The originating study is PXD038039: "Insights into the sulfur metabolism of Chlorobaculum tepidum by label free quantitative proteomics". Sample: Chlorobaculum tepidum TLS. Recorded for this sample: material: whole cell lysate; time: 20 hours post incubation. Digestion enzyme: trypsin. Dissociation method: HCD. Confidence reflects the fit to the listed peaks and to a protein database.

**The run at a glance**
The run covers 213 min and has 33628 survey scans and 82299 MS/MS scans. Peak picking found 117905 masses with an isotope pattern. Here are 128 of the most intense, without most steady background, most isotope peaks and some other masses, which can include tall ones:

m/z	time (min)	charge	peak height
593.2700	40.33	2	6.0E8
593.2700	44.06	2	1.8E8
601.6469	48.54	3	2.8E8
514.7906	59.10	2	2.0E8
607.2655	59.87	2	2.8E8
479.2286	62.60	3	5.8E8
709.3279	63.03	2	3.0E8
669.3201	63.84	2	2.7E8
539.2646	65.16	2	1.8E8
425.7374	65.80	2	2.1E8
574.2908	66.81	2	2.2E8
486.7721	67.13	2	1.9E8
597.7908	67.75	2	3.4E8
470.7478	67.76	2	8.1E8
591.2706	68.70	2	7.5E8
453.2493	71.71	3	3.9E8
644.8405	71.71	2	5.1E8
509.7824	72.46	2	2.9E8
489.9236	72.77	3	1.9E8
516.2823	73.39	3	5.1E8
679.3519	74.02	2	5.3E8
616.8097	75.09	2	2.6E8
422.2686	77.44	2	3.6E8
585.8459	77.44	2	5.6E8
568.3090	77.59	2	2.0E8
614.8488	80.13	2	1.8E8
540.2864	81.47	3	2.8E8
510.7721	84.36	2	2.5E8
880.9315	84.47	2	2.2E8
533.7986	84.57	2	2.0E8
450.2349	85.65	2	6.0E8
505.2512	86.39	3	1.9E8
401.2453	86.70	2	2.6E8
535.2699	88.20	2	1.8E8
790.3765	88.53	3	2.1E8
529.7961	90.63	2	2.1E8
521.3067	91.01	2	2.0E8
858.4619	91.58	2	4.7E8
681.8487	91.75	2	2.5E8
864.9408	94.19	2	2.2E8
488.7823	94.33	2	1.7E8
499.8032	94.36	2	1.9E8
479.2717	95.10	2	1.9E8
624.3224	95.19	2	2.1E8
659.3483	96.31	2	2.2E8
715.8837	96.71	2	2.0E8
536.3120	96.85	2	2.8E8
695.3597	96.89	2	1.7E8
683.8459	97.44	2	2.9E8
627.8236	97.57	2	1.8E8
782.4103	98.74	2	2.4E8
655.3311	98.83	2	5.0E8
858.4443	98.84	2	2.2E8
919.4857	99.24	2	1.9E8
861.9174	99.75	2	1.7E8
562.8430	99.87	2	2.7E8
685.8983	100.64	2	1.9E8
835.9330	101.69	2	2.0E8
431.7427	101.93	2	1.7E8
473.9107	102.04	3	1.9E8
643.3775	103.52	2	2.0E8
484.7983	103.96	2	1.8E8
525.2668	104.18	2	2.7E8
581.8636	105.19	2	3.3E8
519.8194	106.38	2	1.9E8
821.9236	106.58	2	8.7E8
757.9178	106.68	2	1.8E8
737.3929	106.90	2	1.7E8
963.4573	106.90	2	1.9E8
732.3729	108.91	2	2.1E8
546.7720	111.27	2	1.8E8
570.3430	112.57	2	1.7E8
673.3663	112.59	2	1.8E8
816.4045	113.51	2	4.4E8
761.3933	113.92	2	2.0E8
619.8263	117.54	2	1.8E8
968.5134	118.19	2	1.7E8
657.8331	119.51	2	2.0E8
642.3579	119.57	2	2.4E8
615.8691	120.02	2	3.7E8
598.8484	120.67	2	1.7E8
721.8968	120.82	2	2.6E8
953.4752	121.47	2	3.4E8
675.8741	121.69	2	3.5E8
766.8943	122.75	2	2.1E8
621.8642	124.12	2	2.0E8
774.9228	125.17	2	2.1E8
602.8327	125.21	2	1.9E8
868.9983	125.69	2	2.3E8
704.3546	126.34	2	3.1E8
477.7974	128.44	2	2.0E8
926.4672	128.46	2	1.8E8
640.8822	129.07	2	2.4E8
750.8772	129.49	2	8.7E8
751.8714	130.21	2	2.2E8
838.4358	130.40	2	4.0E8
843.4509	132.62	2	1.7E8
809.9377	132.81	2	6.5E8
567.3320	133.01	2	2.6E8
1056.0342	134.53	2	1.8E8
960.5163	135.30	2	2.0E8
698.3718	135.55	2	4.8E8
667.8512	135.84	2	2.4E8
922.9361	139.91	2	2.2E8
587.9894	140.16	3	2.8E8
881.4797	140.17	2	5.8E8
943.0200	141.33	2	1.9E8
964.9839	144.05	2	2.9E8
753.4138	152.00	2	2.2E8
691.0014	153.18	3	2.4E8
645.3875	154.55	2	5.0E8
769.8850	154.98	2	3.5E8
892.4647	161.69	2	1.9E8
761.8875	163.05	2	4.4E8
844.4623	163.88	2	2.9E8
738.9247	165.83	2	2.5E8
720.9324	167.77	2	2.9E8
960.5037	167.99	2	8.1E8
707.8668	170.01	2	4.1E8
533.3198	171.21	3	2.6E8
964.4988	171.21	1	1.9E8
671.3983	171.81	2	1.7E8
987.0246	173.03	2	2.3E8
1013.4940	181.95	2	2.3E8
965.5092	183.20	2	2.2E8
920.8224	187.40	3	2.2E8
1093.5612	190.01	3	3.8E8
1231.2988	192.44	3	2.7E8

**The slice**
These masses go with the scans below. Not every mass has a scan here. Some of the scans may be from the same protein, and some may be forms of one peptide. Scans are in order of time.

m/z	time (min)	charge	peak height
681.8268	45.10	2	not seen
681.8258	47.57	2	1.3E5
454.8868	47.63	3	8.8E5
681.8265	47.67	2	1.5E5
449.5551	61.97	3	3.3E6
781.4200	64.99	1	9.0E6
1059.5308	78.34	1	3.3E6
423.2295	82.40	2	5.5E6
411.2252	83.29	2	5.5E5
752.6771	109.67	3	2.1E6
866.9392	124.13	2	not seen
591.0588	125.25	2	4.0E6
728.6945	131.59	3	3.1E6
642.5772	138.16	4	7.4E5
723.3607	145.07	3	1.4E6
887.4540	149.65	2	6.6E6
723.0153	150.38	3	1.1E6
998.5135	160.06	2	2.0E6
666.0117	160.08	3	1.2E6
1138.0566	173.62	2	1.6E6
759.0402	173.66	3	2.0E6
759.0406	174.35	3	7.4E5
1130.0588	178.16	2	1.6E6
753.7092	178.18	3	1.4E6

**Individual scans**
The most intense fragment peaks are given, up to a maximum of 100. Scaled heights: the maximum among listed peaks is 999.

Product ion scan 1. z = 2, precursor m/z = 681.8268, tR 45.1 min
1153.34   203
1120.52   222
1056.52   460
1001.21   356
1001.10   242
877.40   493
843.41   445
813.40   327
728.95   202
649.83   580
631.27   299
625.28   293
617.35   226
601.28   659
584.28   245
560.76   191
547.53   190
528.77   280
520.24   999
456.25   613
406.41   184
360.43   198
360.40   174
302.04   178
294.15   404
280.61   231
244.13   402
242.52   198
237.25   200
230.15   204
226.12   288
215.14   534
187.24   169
Match: IEDKDIEPEM(ox)K
Assignment confidence: 99%
Source protein: Methionine--tRNA ligase (metG, P59077)
Identified fragments: 520.24 -> y4 | 601.28 -> b5 | 456.25 -> y4-64 | 649.83 -> p-64(2+) | 215.14 -> a2 | 877.40 -> y7 | 1056.52 -> y9-64 | 843.41 -> b7 | 294.15 -> y2 | 244.13 -> internal-DK | 813.40 -> y7-64 | 631.27 -> y5-18 | 625.28 -> y10(2+) | 528.77 -> y9-64(2+) | 1120.52 -> y9 | 230.15 -> y2-64 | 560.76 -> y9(2+)

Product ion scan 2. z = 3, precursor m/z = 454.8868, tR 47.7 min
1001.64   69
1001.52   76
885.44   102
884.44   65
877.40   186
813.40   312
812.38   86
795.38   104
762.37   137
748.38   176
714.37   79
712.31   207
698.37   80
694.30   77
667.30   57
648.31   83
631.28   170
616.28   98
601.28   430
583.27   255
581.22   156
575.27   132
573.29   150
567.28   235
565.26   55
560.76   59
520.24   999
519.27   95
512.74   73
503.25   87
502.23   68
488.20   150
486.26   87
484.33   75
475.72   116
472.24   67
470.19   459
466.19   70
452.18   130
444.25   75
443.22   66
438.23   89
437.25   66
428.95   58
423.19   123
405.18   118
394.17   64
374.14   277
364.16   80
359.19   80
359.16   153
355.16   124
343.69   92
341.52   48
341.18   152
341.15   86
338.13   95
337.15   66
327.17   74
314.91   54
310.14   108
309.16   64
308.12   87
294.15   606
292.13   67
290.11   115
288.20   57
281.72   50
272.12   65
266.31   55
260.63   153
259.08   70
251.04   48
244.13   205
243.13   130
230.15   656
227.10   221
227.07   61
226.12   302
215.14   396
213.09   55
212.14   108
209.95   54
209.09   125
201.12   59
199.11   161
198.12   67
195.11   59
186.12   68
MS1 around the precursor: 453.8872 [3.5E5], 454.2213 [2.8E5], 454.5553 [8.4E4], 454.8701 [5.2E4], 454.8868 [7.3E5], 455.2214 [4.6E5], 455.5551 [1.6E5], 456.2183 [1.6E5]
Same neutral mass as scan 1, at another charge, but 3 min later. Recurring here: that scan's b5, y2, y4, y7 and y9(2+).
Match: IEDKDIEPEM(ox)K
Assignment confidence: 99%
Source protein: Methionine--tRNA ligase (metG, P59077)
Identified fragments: 520.24 -> y4 | 230.15 -> y2-64 | 294.15 -> y2 | 601.28 -> b5 | 215.14 -> a2 | 813.40 -> y7-64 | 374.14 -> internal-PEM(ox) | 583.27 -> b5-18 | 877.40 -> y7 | 631.28 -> y5-18 | 260.63 -> y4(2+) | 359.16 -> internal-DKD | 488.20 -> internal-EDKD | 573.29 -> a5 | 762.37 -> y6 | 243.13 -> b2 | 423.19 -> y3 | 405.18 -> y3-18 | 616.28 -> y10-18(2+) | 503.25 -> y8(2+) | 486.26 -> b4 | 359.19 -> y3-64 | 698.37 -> y6-64 | 714.37 -> b6 | 502.23 -> y4-18 | 472.24 -> internal-DKDI | 560.76 -> y9(2+)

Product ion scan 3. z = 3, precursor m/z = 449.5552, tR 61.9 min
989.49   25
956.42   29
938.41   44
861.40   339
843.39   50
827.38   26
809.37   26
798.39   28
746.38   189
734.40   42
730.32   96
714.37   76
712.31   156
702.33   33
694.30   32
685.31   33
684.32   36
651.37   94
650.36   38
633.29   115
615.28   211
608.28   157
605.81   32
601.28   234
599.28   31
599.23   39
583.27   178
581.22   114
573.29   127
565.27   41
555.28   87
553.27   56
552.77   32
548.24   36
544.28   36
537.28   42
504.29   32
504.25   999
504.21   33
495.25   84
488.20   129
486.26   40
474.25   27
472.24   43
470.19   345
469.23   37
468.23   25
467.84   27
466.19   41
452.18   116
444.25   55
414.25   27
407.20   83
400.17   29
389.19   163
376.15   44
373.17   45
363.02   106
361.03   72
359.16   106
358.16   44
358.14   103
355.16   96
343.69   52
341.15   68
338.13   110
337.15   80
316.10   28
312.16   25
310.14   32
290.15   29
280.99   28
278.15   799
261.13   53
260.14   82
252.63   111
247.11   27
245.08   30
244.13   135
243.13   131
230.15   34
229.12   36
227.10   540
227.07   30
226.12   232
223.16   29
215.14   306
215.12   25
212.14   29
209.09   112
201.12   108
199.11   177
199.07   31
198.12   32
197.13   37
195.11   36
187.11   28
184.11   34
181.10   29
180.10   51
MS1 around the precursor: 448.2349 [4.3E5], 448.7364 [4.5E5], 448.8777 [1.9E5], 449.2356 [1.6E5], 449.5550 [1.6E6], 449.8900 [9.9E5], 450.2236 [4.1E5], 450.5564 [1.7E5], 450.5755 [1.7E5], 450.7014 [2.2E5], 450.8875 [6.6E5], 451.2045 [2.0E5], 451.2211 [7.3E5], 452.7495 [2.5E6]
Compared with scan 2, the neutral mass is about 15.99 Da lighter. Recurring here: that scan's b2, b4, b5 and b6. Shifted by that mass, divided by the ion's charge: scan 2's y2 to 278.15, y3 to 407.20, y4 to 504.25, y4(2+) to 252.63, y6 to 746.38.
Match: IEDKDIEPEMK
Assignment confidence: 99%
Source protein: Methionine--tRNA ligase (metG, P59077)
Identified fragments: 504.25 -> y4 | 278.15 -> y2 | 227.10 -> internal-EP | 861.40 -> y7 | 215.14 -> a2 | 601.28 -> b5 | 615.28 -> y5-18 | 746.38 -> y6 | 583.27 -> b5-18 | 199.11 -> internal-EP-28 | 389.19 -> y3-18 | 608.28 -> y10-18(2+) | 244.13 -> internal-DK | 243.13 -> b2 | 488.20 -> internal-EDKD | 573.29 -> a5 | 633.29 -> y5 | 209.09 -> internal-EP-18 | 252.63 -> y4(2+) | 201.12 -> internal-DI-28 | 359.16 -> internal-DKD | 358.14 -> internal-PEM | 355.16 -> internal-EDK-18 | 495.25 -> y8(2+) | 407.20 -> y3 | 260.14 -> y2-18 | 714.37 -> b6 | 261.13 -> y2-17 | 373.17 -> internal-EDK | 358.16 -> b3 | 472.24 -> internal-DKDI | 486.26 -> b4 | 469.23 -> b4-17 | 229.12 -> internal-DI | 552.77 -> y9(2+) | 227.07 -> internal-ED-18 | 245.08 -> internal-ED

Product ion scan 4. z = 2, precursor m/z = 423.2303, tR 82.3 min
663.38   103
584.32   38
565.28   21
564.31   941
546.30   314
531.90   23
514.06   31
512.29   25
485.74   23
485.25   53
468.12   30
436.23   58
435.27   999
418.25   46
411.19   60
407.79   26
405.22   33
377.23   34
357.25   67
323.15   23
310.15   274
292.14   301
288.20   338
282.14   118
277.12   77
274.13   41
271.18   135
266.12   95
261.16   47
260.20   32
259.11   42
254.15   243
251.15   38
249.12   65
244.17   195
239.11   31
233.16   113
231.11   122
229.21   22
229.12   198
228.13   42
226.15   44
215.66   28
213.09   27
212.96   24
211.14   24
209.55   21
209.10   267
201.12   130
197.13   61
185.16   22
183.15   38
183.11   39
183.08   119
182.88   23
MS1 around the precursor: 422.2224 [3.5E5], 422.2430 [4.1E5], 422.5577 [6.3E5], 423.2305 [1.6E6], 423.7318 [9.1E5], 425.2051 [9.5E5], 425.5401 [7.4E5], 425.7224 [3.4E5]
Match: unassigned

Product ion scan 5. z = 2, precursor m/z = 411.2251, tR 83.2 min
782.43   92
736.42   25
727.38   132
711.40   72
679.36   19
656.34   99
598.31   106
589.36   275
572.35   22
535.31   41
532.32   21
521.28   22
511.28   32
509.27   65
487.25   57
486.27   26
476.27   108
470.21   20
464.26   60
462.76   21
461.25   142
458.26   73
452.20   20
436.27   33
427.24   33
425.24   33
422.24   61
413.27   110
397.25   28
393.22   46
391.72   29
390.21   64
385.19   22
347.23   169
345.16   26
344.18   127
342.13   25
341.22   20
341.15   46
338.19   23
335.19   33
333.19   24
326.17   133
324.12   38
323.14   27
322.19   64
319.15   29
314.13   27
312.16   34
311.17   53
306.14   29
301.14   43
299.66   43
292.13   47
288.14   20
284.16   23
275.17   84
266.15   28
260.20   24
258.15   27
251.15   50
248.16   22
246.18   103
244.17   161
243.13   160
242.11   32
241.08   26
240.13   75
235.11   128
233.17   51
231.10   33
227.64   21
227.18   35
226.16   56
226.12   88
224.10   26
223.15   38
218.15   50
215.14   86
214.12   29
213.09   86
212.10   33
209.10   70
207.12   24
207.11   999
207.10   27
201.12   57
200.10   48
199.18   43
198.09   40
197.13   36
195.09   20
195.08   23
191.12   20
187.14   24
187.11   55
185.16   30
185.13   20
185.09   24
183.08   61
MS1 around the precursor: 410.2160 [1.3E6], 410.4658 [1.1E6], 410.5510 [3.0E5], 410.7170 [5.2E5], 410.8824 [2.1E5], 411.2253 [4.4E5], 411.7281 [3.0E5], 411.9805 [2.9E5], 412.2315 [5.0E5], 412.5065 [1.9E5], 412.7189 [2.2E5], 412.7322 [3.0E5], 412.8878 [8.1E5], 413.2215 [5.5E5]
Match: unknown

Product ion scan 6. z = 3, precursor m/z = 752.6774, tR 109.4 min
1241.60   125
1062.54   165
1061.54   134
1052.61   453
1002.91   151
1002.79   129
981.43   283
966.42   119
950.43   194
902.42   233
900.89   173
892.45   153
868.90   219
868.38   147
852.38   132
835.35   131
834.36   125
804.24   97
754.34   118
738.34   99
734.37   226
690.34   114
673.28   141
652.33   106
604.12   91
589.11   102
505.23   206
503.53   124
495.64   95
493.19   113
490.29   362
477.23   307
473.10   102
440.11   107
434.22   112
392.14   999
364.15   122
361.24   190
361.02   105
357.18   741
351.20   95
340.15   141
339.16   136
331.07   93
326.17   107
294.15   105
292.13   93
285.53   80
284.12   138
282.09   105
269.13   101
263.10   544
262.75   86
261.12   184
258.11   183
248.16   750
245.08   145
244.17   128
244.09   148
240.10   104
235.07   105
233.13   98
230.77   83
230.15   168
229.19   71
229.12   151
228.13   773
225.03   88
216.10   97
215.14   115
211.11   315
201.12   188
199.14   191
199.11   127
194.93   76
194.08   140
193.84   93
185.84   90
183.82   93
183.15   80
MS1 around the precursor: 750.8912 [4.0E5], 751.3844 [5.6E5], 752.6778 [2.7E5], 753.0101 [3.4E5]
Match: not identified

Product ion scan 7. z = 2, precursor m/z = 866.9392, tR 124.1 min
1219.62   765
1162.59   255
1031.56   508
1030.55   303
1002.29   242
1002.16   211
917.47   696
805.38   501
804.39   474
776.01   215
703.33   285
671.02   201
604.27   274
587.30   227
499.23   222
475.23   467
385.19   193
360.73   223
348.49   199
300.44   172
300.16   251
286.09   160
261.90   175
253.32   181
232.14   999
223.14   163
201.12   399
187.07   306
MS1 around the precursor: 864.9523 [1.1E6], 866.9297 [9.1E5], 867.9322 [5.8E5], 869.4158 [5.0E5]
Match: GELSQGMILTVEGADGR
Assignment confidence: 90%
Source protein: Methionine--tRNA ligase (metG, P59077)
Identified fragments: 232.14 -> y2 | 917.47 -> y9 | 804.39 -> y8 | 475.23 -> y5 | 201.12 -> internal-LS | 187.07 -> b2 | 1030.55 -> y10 | 703.33 -> y7 | 604.27 -> y6 | 300.16 -> b3

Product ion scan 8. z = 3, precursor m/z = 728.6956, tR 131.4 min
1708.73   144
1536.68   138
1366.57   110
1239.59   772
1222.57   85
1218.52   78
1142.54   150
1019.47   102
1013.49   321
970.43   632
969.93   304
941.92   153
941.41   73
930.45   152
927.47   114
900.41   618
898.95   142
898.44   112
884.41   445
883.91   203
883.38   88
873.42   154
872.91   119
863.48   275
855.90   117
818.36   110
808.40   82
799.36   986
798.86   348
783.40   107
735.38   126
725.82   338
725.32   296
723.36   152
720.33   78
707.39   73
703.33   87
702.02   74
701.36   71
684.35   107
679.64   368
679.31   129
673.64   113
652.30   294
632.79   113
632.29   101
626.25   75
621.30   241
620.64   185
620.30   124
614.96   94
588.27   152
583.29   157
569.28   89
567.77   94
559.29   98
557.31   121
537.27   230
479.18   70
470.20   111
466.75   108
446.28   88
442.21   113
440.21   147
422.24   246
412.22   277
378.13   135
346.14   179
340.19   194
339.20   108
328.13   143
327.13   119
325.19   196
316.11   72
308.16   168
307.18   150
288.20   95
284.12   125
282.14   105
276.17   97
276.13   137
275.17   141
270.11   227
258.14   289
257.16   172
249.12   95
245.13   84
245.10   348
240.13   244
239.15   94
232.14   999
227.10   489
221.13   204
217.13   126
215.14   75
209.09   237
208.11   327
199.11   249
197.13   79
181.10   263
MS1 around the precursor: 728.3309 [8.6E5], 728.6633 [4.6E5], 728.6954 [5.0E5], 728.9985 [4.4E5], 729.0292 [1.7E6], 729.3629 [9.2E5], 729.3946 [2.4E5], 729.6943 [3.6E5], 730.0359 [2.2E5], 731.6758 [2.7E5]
Match: QPVPM(ox)TFKPEITFDDFQK
Assignment confidence: 99%
Source protein: Methionine--tRNA ligase (metG, P59077)
Identified fragments: 799.36 -> y6 | 1239.59 -> y10 | 900.41 -> y7 | 208.11 -> b2-18 | 1013.49 -> y8 | 652.30 -> y5 | 258.14 -> y2-17 | 422.24 -> b4 | 621.30 -> internal-PM(ox)TFK | 209.09 -> b2-17 | 537.27 -> y4 | 325.19 -> b3 | 340.19 -> internal-PEI | 620.64 -> y15(3+) | 346.14 -> internal-PM(ox)T | 257.16 -> y2-18 | 308.16 -> b3-17 | 873.42 -> b15-18(2+)+i | 930.45 -> y15(2+) | 307.18 -> b3-18 | 1142.54 -> y9 | 328.13 -> internal-PM(ox)T-18 | 275.17 -> y2 | 378.13 -> internal-FDD | 620.30 -> y10(2+) | 872.91 -> b15-18(2+) | 927.47 -> b8-18 | 684.35 -> y11(2+) | 569.28 -> b5 | 883.38 -> y7-17 | 703.33 -> internal-PEITFD | 1222.57 -> y10-17 | 808.40 -> y13(2+) | 479.18 -> internal-TFDD

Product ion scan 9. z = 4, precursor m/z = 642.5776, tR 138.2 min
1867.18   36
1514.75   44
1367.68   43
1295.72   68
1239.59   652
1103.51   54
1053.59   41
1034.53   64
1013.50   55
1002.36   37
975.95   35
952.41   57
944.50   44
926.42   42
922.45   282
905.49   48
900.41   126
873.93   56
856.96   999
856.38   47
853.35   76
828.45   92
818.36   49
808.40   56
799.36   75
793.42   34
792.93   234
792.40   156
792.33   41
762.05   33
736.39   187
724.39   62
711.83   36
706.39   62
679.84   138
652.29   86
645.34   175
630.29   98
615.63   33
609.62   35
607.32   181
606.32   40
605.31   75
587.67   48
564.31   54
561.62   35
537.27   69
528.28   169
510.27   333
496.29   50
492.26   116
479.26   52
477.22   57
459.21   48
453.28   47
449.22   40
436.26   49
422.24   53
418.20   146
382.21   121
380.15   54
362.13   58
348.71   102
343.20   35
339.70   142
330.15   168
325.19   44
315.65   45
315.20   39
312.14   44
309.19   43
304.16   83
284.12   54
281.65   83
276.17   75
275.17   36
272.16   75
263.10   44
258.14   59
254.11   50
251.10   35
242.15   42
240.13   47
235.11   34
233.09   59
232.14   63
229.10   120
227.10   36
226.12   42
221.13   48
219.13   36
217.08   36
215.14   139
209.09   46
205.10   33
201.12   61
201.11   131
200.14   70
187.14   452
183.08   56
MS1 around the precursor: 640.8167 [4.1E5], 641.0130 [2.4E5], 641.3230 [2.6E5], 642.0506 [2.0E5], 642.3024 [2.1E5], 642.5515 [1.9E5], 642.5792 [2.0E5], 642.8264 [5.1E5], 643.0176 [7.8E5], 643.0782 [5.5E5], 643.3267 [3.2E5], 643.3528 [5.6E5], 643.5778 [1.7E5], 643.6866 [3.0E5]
Against scan 8, this peptide measures about 383.22 Da heavier. Shared peaks include that scan's y2, y4, y5, y6, y7, y8, y10 and y13(2+).
Match: EAAKQPVPMTFKPEITFDDFQK
Assignment confidence: 99%
Source protein: Methionine--tRNA ligase (metG, P59077)
Identified fragments: 1239.59 -> y10 | 510.27 -> b5-18 | 922.45 -> y15(2+) | 607.32 -> b6-18 | 528.28 -> b5 | 330.15 -> internal-PMT | 900.41 -> y7 | 382.21 -> b4-18 | 652.29 -> y5 | 304.16 -> b6-18(2+) | 605.31 -> internal-PMTFK | 799.36 -> y6 | 537.27 -> y4 | 706.39 -> b7-18 | 724.39 -> b7 | 258.14 -> y2-17 | 477.22 -> internal-PMTF | 183.08 -> b2-18 | 873.93 -> y14(2+) | 808.40 -> y13(2+) | 1013.50 -> y8 | 422.24 -> y3 | 254.11 -> b3-18 | 453.28 -> internal-KQPV | 312.14 -> internal-PMT-18 | 325.19 -> internal-QPV | 1514.75 -> y12 | 1367.68 -> y11 | 275.17 -> y2
Probably mixed in: TLGALLVRPASAFPDGEGR (3+), giving 215.14 -> b2 | 232.14 -> y2 | 272.16 -> b3 | 343.20 -> b4 | 418.20 -> y4 | 630.29 -> y6 | 1103.51 -> y11

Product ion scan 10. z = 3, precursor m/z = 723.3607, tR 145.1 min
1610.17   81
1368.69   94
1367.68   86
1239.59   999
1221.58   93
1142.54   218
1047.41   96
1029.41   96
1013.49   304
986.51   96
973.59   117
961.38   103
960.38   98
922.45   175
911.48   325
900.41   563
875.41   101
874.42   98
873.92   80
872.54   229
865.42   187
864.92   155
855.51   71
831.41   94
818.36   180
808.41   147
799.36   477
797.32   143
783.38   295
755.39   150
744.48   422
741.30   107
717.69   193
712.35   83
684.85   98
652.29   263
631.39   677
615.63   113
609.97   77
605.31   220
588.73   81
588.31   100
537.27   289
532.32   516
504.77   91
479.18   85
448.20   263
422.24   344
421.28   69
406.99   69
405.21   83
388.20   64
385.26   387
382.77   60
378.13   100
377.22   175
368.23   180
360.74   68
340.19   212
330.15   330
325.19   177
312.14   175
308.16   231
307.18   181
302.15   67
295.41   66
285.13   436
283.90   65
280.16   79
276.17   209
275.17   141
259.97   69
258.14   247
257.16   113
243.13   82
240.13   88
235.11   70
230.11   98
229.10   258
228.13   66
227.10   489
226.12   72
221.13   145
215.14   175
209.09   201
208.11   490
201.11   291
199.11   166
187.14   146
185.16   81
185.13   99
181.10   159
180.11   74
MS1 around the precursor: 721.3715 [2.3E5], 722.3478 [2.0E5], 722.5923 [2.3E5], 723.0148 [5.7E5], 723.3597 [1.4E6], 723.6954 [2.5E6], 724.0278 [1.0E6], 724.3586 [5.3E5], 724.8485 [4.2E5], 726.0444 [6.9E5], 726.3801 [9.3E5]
Compared with scan 8, the neutral mass is about 16.00 Da lighter. Shared peaks include that scan's y4, y5, y6, y7, y8, y9, y10 and y13(2+). Moved by the same mass, divided by the ion's charge: that scan's y15(2+) to 922.45.
Match: QPVPMTFKPEITFDDFQK
Assignment confidence: 99%
Source protein: Methionine--tRNA ligase (metG, P59077)
Identified fragments: 1239.59 -> y10 | 900.41 -> y7 | 208.11 -> b2-18 | 227.10 -> internal-PE | 799.36 -> y6 | 422.24 -> b4 | 330.15 -> internal-PMT | 911.48 -> b8-18 | 1013.49 -> y8 | 783.38 -> b7-18 | 201.11 -> internal-PM-28 | 537.27 -> y4 | 652.29 -> y5 | 229.10 -> internal-PM | 258.14 -> y2-17 | 308.16 -> b3-17 | 605.31 -> internal-PMTFK | 1142.54 -> y9 | 340.19 -> internal-PEI | 276.17 -> internal-FK | 209.09 -> b2-17 | 717.69 -> p-17(3+) | 865.42 -> b15-17(2+) | 307.18 -> b3-18 | 325.19 -> b3 | 922.45 -> y15(2+) | 377.22 -> internal-TFK | 215.14 -> internal-IT | 312.14 -> internal-PMT-18 | 199.11 -> internal-PE-28 | 864.92 -> b15-18(2+) | 808.41 -> y13(2+) | 187.14 -> internal-IT-28 | 275.17 -> y2 | 257.16 -> y2-18 | 378.13 -> internal-FDD | 874.42 -> b15(2+)+i | 1368.69 -> y11+i | 1221.58 -> y10-18 | 504.77 -> b9-18(2+) | 1367.68 -> y11 | 479.18 -> internal-TFDD | 405.21 -> b4-17 | 243.13 -> internal-EI | 873.92 -> b15(2+) | 226.12 -> b2
Probably mixed in: FHYYEGYSM(ox)TQIVFPIR (3+), giving 285.13 -> b2 | 385.26 -> y3 | 448.20 -> b3 | 532.32 -> y4 | 631.39 -> y5 | 744.48 -> y6 | 797.32 -> b6 | 872.54 -> y7 | 960.38 -> b7 | 973.59 -> y8

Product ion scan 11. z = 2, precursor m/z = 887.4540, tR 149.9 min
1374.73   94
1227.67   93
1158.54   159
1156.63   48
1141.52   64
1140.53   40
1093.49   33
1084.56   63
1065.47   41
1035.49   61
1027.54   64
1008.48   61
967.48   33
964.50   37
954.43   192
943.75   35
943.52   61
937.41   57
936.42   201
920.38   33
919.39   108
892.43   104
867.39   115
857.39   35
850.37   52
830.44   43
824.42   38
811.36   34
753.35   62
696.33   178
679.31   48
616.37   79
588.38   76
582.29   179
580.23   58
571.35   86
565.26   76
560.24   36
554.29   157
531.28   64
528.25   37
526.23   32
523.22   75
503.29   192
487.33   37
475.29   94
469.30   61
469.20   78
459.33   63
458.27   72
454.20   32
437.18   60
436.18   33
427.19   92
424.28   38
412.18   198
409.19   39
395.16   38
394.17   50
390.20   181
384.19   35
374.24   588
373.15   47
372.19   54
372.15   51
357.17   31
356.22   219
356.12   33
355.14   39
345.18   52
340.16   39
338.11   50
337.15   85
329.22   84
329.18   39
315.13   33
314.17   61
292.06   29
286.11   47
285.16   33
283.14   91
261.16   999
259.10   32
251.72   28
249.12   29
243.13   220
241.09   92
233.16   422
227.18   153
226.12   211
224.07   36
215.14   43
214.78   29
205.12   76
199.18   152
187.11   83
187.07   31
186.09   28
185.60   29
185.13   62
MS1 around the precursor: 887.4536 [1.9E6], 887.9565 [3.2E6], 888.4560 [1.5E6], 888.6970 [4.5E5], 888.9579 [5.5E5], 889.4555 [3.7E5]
Match: LFLLEPQGEGINGNSVS
Assignment confidence: 90%
Source protein: Methionine--tRNA ligase (metG, P59077)
Identified fragments: 261.16 -> b2 | 374.24 -> b3 | 233.16 -> a2 | 356.22 -> internal-LLE | 412.18 -> internal-EPQG | 503.29 -> internal-FLLE | 582.29 -> internal-PQGEGI | 1158.54 -> y12 | 241.09 -> internal-GNS-18 | 283.14 -> internal-PQG | 187.11 -> y2-18 | 616.37 -> b5 | 469.20 -> internal-PQGEG | 205.12 -> y2 | 588.38 -> a5 | 1027.54 -> b9 | 1141.52 -> y12-17 | 1084.56 -> b10 | 459.33 -> a4 | 373.15 -> internal-NGNS | 286.11 -> internal-NGN | 1140.53 -> y12-18 | 487.33 -> b4 | 560.24 -> y6-17 | 285.16 -> internal-GIN | 315.13 -> internal-QGE | 259.10 -> internal-GNS | 357.17 -> internal-GEGI
Probably mixed in: M(ox)GPVFANVILADEINR (2+), giving 830.44 -> y7 | 943.52 -> y8 | 1156.63 -> y10 | 1227.67 -> y11 | 1374.73 -> y12

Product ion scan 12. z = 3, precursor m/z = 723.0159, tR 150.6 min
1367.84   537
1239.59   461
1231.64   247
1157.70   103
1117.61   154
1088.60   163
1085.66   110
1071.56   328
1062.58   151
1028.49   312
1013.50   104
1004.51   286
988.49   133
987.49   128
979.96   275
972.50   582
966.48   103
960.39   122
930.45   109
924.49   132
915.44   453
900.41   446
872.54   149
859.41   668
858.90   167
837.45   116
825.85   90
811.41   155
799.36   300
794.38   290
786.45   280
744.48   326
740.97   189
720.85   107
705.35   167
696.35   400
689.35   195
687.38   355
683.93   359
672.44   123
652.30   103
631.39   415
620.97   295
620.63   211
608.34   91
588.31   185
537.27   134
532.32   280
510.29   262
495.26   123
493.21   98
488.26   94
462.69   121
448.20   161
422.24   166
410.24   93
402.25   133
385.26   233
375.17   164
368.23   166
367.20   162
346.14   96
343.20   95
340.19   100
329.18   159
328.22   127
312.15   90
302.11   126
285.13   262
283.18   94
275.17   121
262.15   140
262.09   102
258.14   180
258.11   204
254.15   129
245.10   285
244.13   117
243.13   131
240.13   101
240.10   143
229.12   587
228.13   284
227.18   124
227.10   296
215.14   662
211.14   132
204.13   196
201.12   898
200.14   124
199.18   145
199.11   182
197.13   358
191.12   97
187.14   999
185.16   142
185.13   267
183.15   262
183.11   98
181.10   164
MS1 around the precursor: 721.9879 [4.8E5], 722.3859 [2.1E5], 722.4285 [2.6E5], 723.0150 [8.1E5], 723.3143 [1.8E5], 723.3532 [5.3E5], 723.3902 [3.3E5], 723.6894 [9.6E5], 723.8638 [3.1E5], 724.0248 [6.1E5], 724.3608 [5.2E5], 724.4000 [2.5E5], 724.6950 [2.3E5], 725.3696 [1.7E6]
Compared with scan 8, this peptide measures about 17.04 Da lighter. Recurring here: that scan's y4, y5, y6, y7, y8, y10, y15(2+) and y15(3+).
Match: (pyro)-QPVPM(ox)TFKPEITFDDFQK
Assignment confidence: 90%
Source protein: Methionine--tRNA ligase (metG, P59077)
Identified fragments: 1239.59 -> y10 | 900.41 -> y7 | 1028.49 -> y17(2+) | 799.36 -> y6 | 620.97 -> y15(3+)+i | 979.96 -> y16(2+) | 620.63 -> y15(3+) | 258.14 -> y2-17 | 422.24 -> y3 | 181.10 -> a2 | 537.27 -> y4 | 275.17 -> y2 | 930.45 -> y15(2+) | 1013.50 -> y8 | 652.30 -> y5
Probably mixed in: FHYYEGYSM(ox)TQIVFPIR (3+), giving 285.13 -> b2 | 385.26 -> y3 | 448.20 -> b3 | 532.32 -> y4 | 631.39 -> y5 | 744.48 -> y6 | 872.54 -> y7 | 960.39 -> b7

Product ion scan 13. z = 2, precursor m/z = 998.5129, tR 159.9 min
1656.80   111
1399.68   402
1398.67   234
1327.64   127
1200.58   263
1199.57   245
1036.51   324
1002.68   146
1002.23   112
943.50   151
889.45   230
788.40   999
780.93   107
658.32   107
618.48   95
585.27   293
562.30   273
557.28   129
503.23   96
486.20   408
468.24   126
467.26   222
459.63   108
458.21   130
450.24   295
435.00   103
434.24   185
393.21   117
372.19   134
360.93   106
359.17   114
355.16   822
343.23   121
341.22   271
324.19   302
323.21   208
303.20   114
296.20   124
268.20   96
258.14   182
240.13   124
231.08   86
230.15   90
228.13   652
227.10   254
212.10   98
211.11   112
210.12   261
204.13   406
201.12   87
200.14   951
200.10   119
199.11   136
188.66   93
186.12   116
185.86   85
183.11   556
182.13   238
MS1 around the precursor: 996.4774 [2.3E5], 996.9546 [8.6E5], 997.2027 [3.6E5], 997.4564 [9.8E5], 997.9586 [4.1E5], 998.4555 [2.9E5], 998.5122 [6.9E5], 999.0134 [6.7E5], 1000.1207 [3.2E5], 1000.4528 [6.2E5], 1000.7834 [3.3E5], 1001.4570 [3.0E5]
Match: QVLSGIAQYFTPEQMVGK
Assignment confidence: 99%
Source protein: Methionine--tRNA ligase (metG, P59077)
Identified fragments: 788.40 -> y7 | 200.14 -> a2 | 355.16 -> internal-PEQ | 228.13 -> b2 | 183.11 -> internal-LS-18 | 486.20 -> internal-PEQM | 204.13 -> y2 | 1036.51 -> y9 | 324.19 -> b3-17 | 585.27 -> internal-PEQMV | 562.30 -> y5 | 341.22 -> b3 | 1200.58 -> y10+i | 210.12 -> b2-18 | 227.10 -> internal-PE | 1199.57 -> y10 | 1398.67 -> y12 | 889.45 -> y8 | 467.26 -> b5-18 | 323.21 -> b3-18 | 434.24 -> y4 | 258.14 -> internal-LSG | 199.11 -> internal-TP | 1327.64 -> y11 | 468.24 -> b5-17 | 240.13 -> internal-LSG-18 | 200.10 -> internal-AQ | 186.12 -> y2-18 | 359.17 -> internal-QMV | 303.20 -> y3 | 211.11 -> b2-17 | 201.12 -> internal-LS

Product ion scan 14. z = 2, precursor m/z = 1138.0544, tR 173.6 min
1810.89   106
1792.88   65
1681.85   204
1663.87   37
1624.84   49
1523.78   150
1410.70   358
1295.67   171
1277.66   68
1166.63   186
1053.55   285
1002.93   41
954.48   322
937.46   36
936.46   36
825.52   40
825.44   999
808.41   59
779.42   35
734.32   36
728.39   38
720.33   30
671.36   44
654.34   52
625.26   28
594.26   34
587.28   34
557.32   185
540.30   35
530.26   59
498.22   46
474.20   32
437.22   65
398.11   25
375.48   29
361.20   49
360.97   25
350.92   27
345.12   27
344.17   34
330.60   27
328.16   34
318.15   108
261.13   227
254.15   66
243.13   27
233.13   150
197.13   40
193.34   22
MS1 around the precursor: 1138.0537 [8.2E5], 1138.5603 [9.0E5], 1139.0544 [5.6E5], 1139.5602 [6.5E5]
Match: M(ox)LGFEGTIDELVEPGNPVWR
Assignment confidence: 99%
Source protein: Methionine--tRNA ligase (metG, P59077)
Identified fragments: 825.44 -> y7 | 1410.70 -> y12 | 954.48 -> y8 | 1053.55 -> y9 | 261.13 -> b2 | 1681.85 -> y15 | 1166.63 -> y10 | 557.32 -> y4 | 1295.67 -> y11 | 233.13 -> a2 | 1523.78 -> y13 | 318.15 -> b3 | 1810.89 -> y16 | 1277.66 -> y11-18 | 254.15 -> b3-64 | 1792.88 -> y16-18 | 808.41 -> y7-17 | 530.26 -> b5-64 | 654.34 -> y5-17 | 1624.84 -> y14 | 361.20 -> y2 | 671.36 -> y5 | 197.13 -> b2-64 | 728.39 -> y6 | 937.46 -> y8-17 | 936.46 -> y8-18 | 734.32 -> b7-18 | 540.30 -> y4-17 | 587.28 -> b6-64 | 594.26 -> b5 | 344.17 -> y2-17 | 243.13 -> internal-EL

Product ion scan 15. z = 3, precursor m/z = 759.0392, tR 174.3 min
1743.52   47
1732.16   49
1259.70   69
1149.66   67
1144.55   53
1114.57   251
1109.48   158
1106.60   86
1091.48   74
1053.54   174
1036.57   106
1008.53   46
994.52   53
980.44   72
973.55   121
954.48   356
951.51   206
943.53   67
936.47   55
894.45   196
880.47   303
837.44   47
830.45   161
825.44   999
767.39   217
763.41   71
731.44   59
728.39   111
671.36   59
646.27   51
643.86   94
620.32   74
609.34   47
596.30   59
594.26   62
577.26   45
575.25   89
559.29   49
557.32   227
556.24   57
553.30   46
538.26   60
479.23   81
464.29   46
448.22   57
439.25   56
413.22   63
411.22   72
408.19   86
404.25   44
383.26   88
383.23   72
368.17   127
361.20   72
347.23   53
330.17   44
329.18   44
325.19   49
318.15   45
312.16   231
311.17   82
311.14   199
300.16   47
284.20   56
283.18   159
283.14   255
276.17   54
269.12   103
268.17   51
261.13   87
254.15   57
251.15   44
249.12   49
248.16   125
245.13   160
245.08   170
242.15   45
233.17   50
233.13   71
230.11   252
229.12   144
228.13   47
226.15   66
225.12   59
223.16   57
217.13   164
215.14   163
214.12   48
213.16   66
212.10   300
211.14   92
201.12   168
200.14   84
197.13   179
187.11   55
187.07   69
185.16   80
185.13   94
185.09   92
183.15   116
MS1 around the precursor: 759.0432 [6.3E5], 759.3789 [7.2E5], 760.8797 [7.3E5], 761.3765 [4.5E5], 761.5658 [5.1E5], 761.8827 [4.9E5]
Same neutral mass as scan 14, in a different charge state. The peaks in common include that scan's b5, y2, y4, y5, y6, y7, y8 and y9.
Match: M(ox)LGFEGTIDELVEPGNPVWR
Assignment confidence: 99%
Source protein: Methionine--tRNA ligase (metG, P59077)
Identified fragments: 825.44 -> y7 | 954.48 -> y8 | 312.16 -> internal-TID-18 | 557.32 -> y4 | 197.13 -> b2-64 | 1053.54 -> y9 | 1109.48 -> b10 | 728.39 -> y6 | 269.12 -> internal-PGN | 261.13 -> b2 | 311.17 -> internal-NPV | 1091.48 -> b10-18 | 361.20 -> y2 | 980.44 -> b9 | 233.13 -> a2 | 413.22 -> y7(2+) | 594.26 -> b5 | 671.36 -> y5 | 254.15 -> b3-64 | 439.25 -> internal-LVEP | 936.47 -> y8-18 | 318.15 -> b3 | 330.17 -> internal-TID
Probably mixed in: SAPFYALFMLNSR (2+), giving 620.32 -> y5 | 767.39 -> y6 | 880.47 -> y7 | 951.51 -> y8 | 1114.57 -> y9

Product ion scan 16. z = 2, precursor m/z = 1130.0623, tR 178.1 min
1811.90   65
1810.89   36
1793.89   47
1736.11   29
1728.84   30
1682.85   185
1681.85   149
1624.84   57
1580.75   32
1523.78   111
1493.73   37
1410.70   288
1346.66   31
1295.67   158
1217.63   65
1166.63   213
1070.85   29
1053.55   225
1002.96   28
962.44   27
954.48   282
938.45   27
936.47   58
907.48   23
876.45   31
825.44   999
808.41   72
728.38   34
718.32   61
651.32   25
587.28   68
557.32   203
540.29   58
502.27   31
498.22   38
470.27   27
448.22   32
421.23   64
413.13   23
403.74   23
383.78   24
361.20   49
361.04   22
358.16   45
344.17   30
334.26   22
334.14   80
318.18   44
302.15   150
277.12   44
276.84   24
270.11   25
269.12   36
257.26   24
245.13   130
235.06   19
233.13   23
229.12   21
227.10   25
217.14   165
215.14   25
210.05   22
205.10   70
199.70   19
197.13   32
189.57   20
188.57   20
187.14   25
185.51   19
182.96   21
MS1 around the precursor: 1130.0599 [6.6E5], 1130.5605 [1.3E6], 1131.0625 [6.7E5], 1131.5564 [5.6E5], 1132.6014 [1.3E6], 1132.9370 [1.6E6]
Relative to scan 14, the neutral mass is about 15.98 Da lighter. Recurring here: that scan's y9, y10, y11, y12, y13, y14, y15 and y16.
Match: MLGFEGTIDELVEPGNPVWR
Assignment confidence: 99%
Source protein: Methionine--tRNA ligase (metG, P59077)
Identified fragments: 825.44 -> y7 | 1410.70 -> y12 | 954.48 -> y8 | 1053.55 -> y9 | 1166.63 -> y10 | 557.32 -> y4 | 1682.85 -> y15+i | 217.14 -> a2 | 1295.67 -> y11 | 302.15 -> b3 | 1681.85 -> y15 | 245.13 -> b2 | 1523.78 -> y13 | 334.14 -> internal-GFE | 808.41 -> y7-17 | 205.10 -> internal-GF | 1811.90 -> y16+i | 718.32 -> b7-18 | 540.29 -> y4-17 | 936.47 -> y8-18 | 1624.84 -> y14 | 361.20 -> y2 | 358.16 -> internal-IDE | 318.18 -> internal-LGF | 277.12 -> internal-FE | 269.12 -> internal-PGN | 1810.89 -> y16 | 728.38 -> y6 | 197.13 -> internal-PV | 344.17 -> y2-17 | 227.10 -> internal-EP | 187.14 -> internal-TI-28 | 215.14 -> internal-TI | 651.32 -> internal-PGNPVW | 229.12 -> internal-ID

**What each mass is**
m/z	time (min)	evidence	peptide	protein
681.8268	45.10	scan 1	IEDKDIEPEM(ox)K	metG
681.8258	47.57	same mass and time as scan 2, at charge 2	IEDKDIEPEM(ox)K	metG
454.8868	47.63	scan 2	IEDKDIEPEM(ox)K	metG
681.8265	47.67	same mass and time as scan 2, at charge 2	IEDKDIEPEM(ox)K	metG
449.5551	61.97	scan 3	IEDKDIEPEMK	metG
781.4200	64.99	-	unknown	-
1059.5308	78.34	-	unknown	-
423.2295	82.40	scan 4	unknown	-
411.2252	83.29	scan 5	unknown	-
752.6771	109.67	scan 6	unknown	-
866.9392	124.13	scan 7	GELSQGMILTVEGADGR	metG
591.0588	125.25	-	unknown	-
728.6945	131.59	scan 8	QPVPM(ox)TFKPEITFDDFQK	metG
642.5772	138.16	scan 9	EAAKQPVPMTFKPEITFDDFQK	metG
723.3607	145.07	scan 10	QPVPMTFKPEITFDDFQK	metG
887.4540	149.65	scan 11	LFLLEPQGEGINGNSVS	metG
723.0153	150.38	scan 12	(pyro)-QPVPM(ox)TFKPEITFDDFQK	metG
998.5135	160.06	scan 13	QVLSGIAQYFTPEQMVGK	metG
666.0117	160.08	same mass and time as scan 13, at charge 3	QVLSGIAQYFTPEQMVGK	metG
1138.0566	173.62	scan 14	M(ox)LGFEGTIDELVEPGNPVWR	metG
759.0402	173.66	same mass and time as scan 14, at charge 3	M(ox)LGFEGTIDELVEPGNPVWR	metG
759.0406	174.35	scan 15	M(ox)LGFEGTIDELVEPGNPVWR	metG
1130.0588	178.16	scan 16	MLGFEGTIDELVEPGNPVWR	metG
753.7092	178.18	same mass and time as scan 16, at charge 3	MLGFEGTIDELVEPGNPVWR	metG

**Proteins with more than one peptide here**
- Scans 1, 2, 3, 7, 8, 9, 10, 11, 12, 13, 14, 15 and 16: 7 peptides of Methionine--tRNA ligase (metG, P59077). These scans cover residues 518-537, 561-571, 584-605, 638-655 and 670-703 of its 703 residues.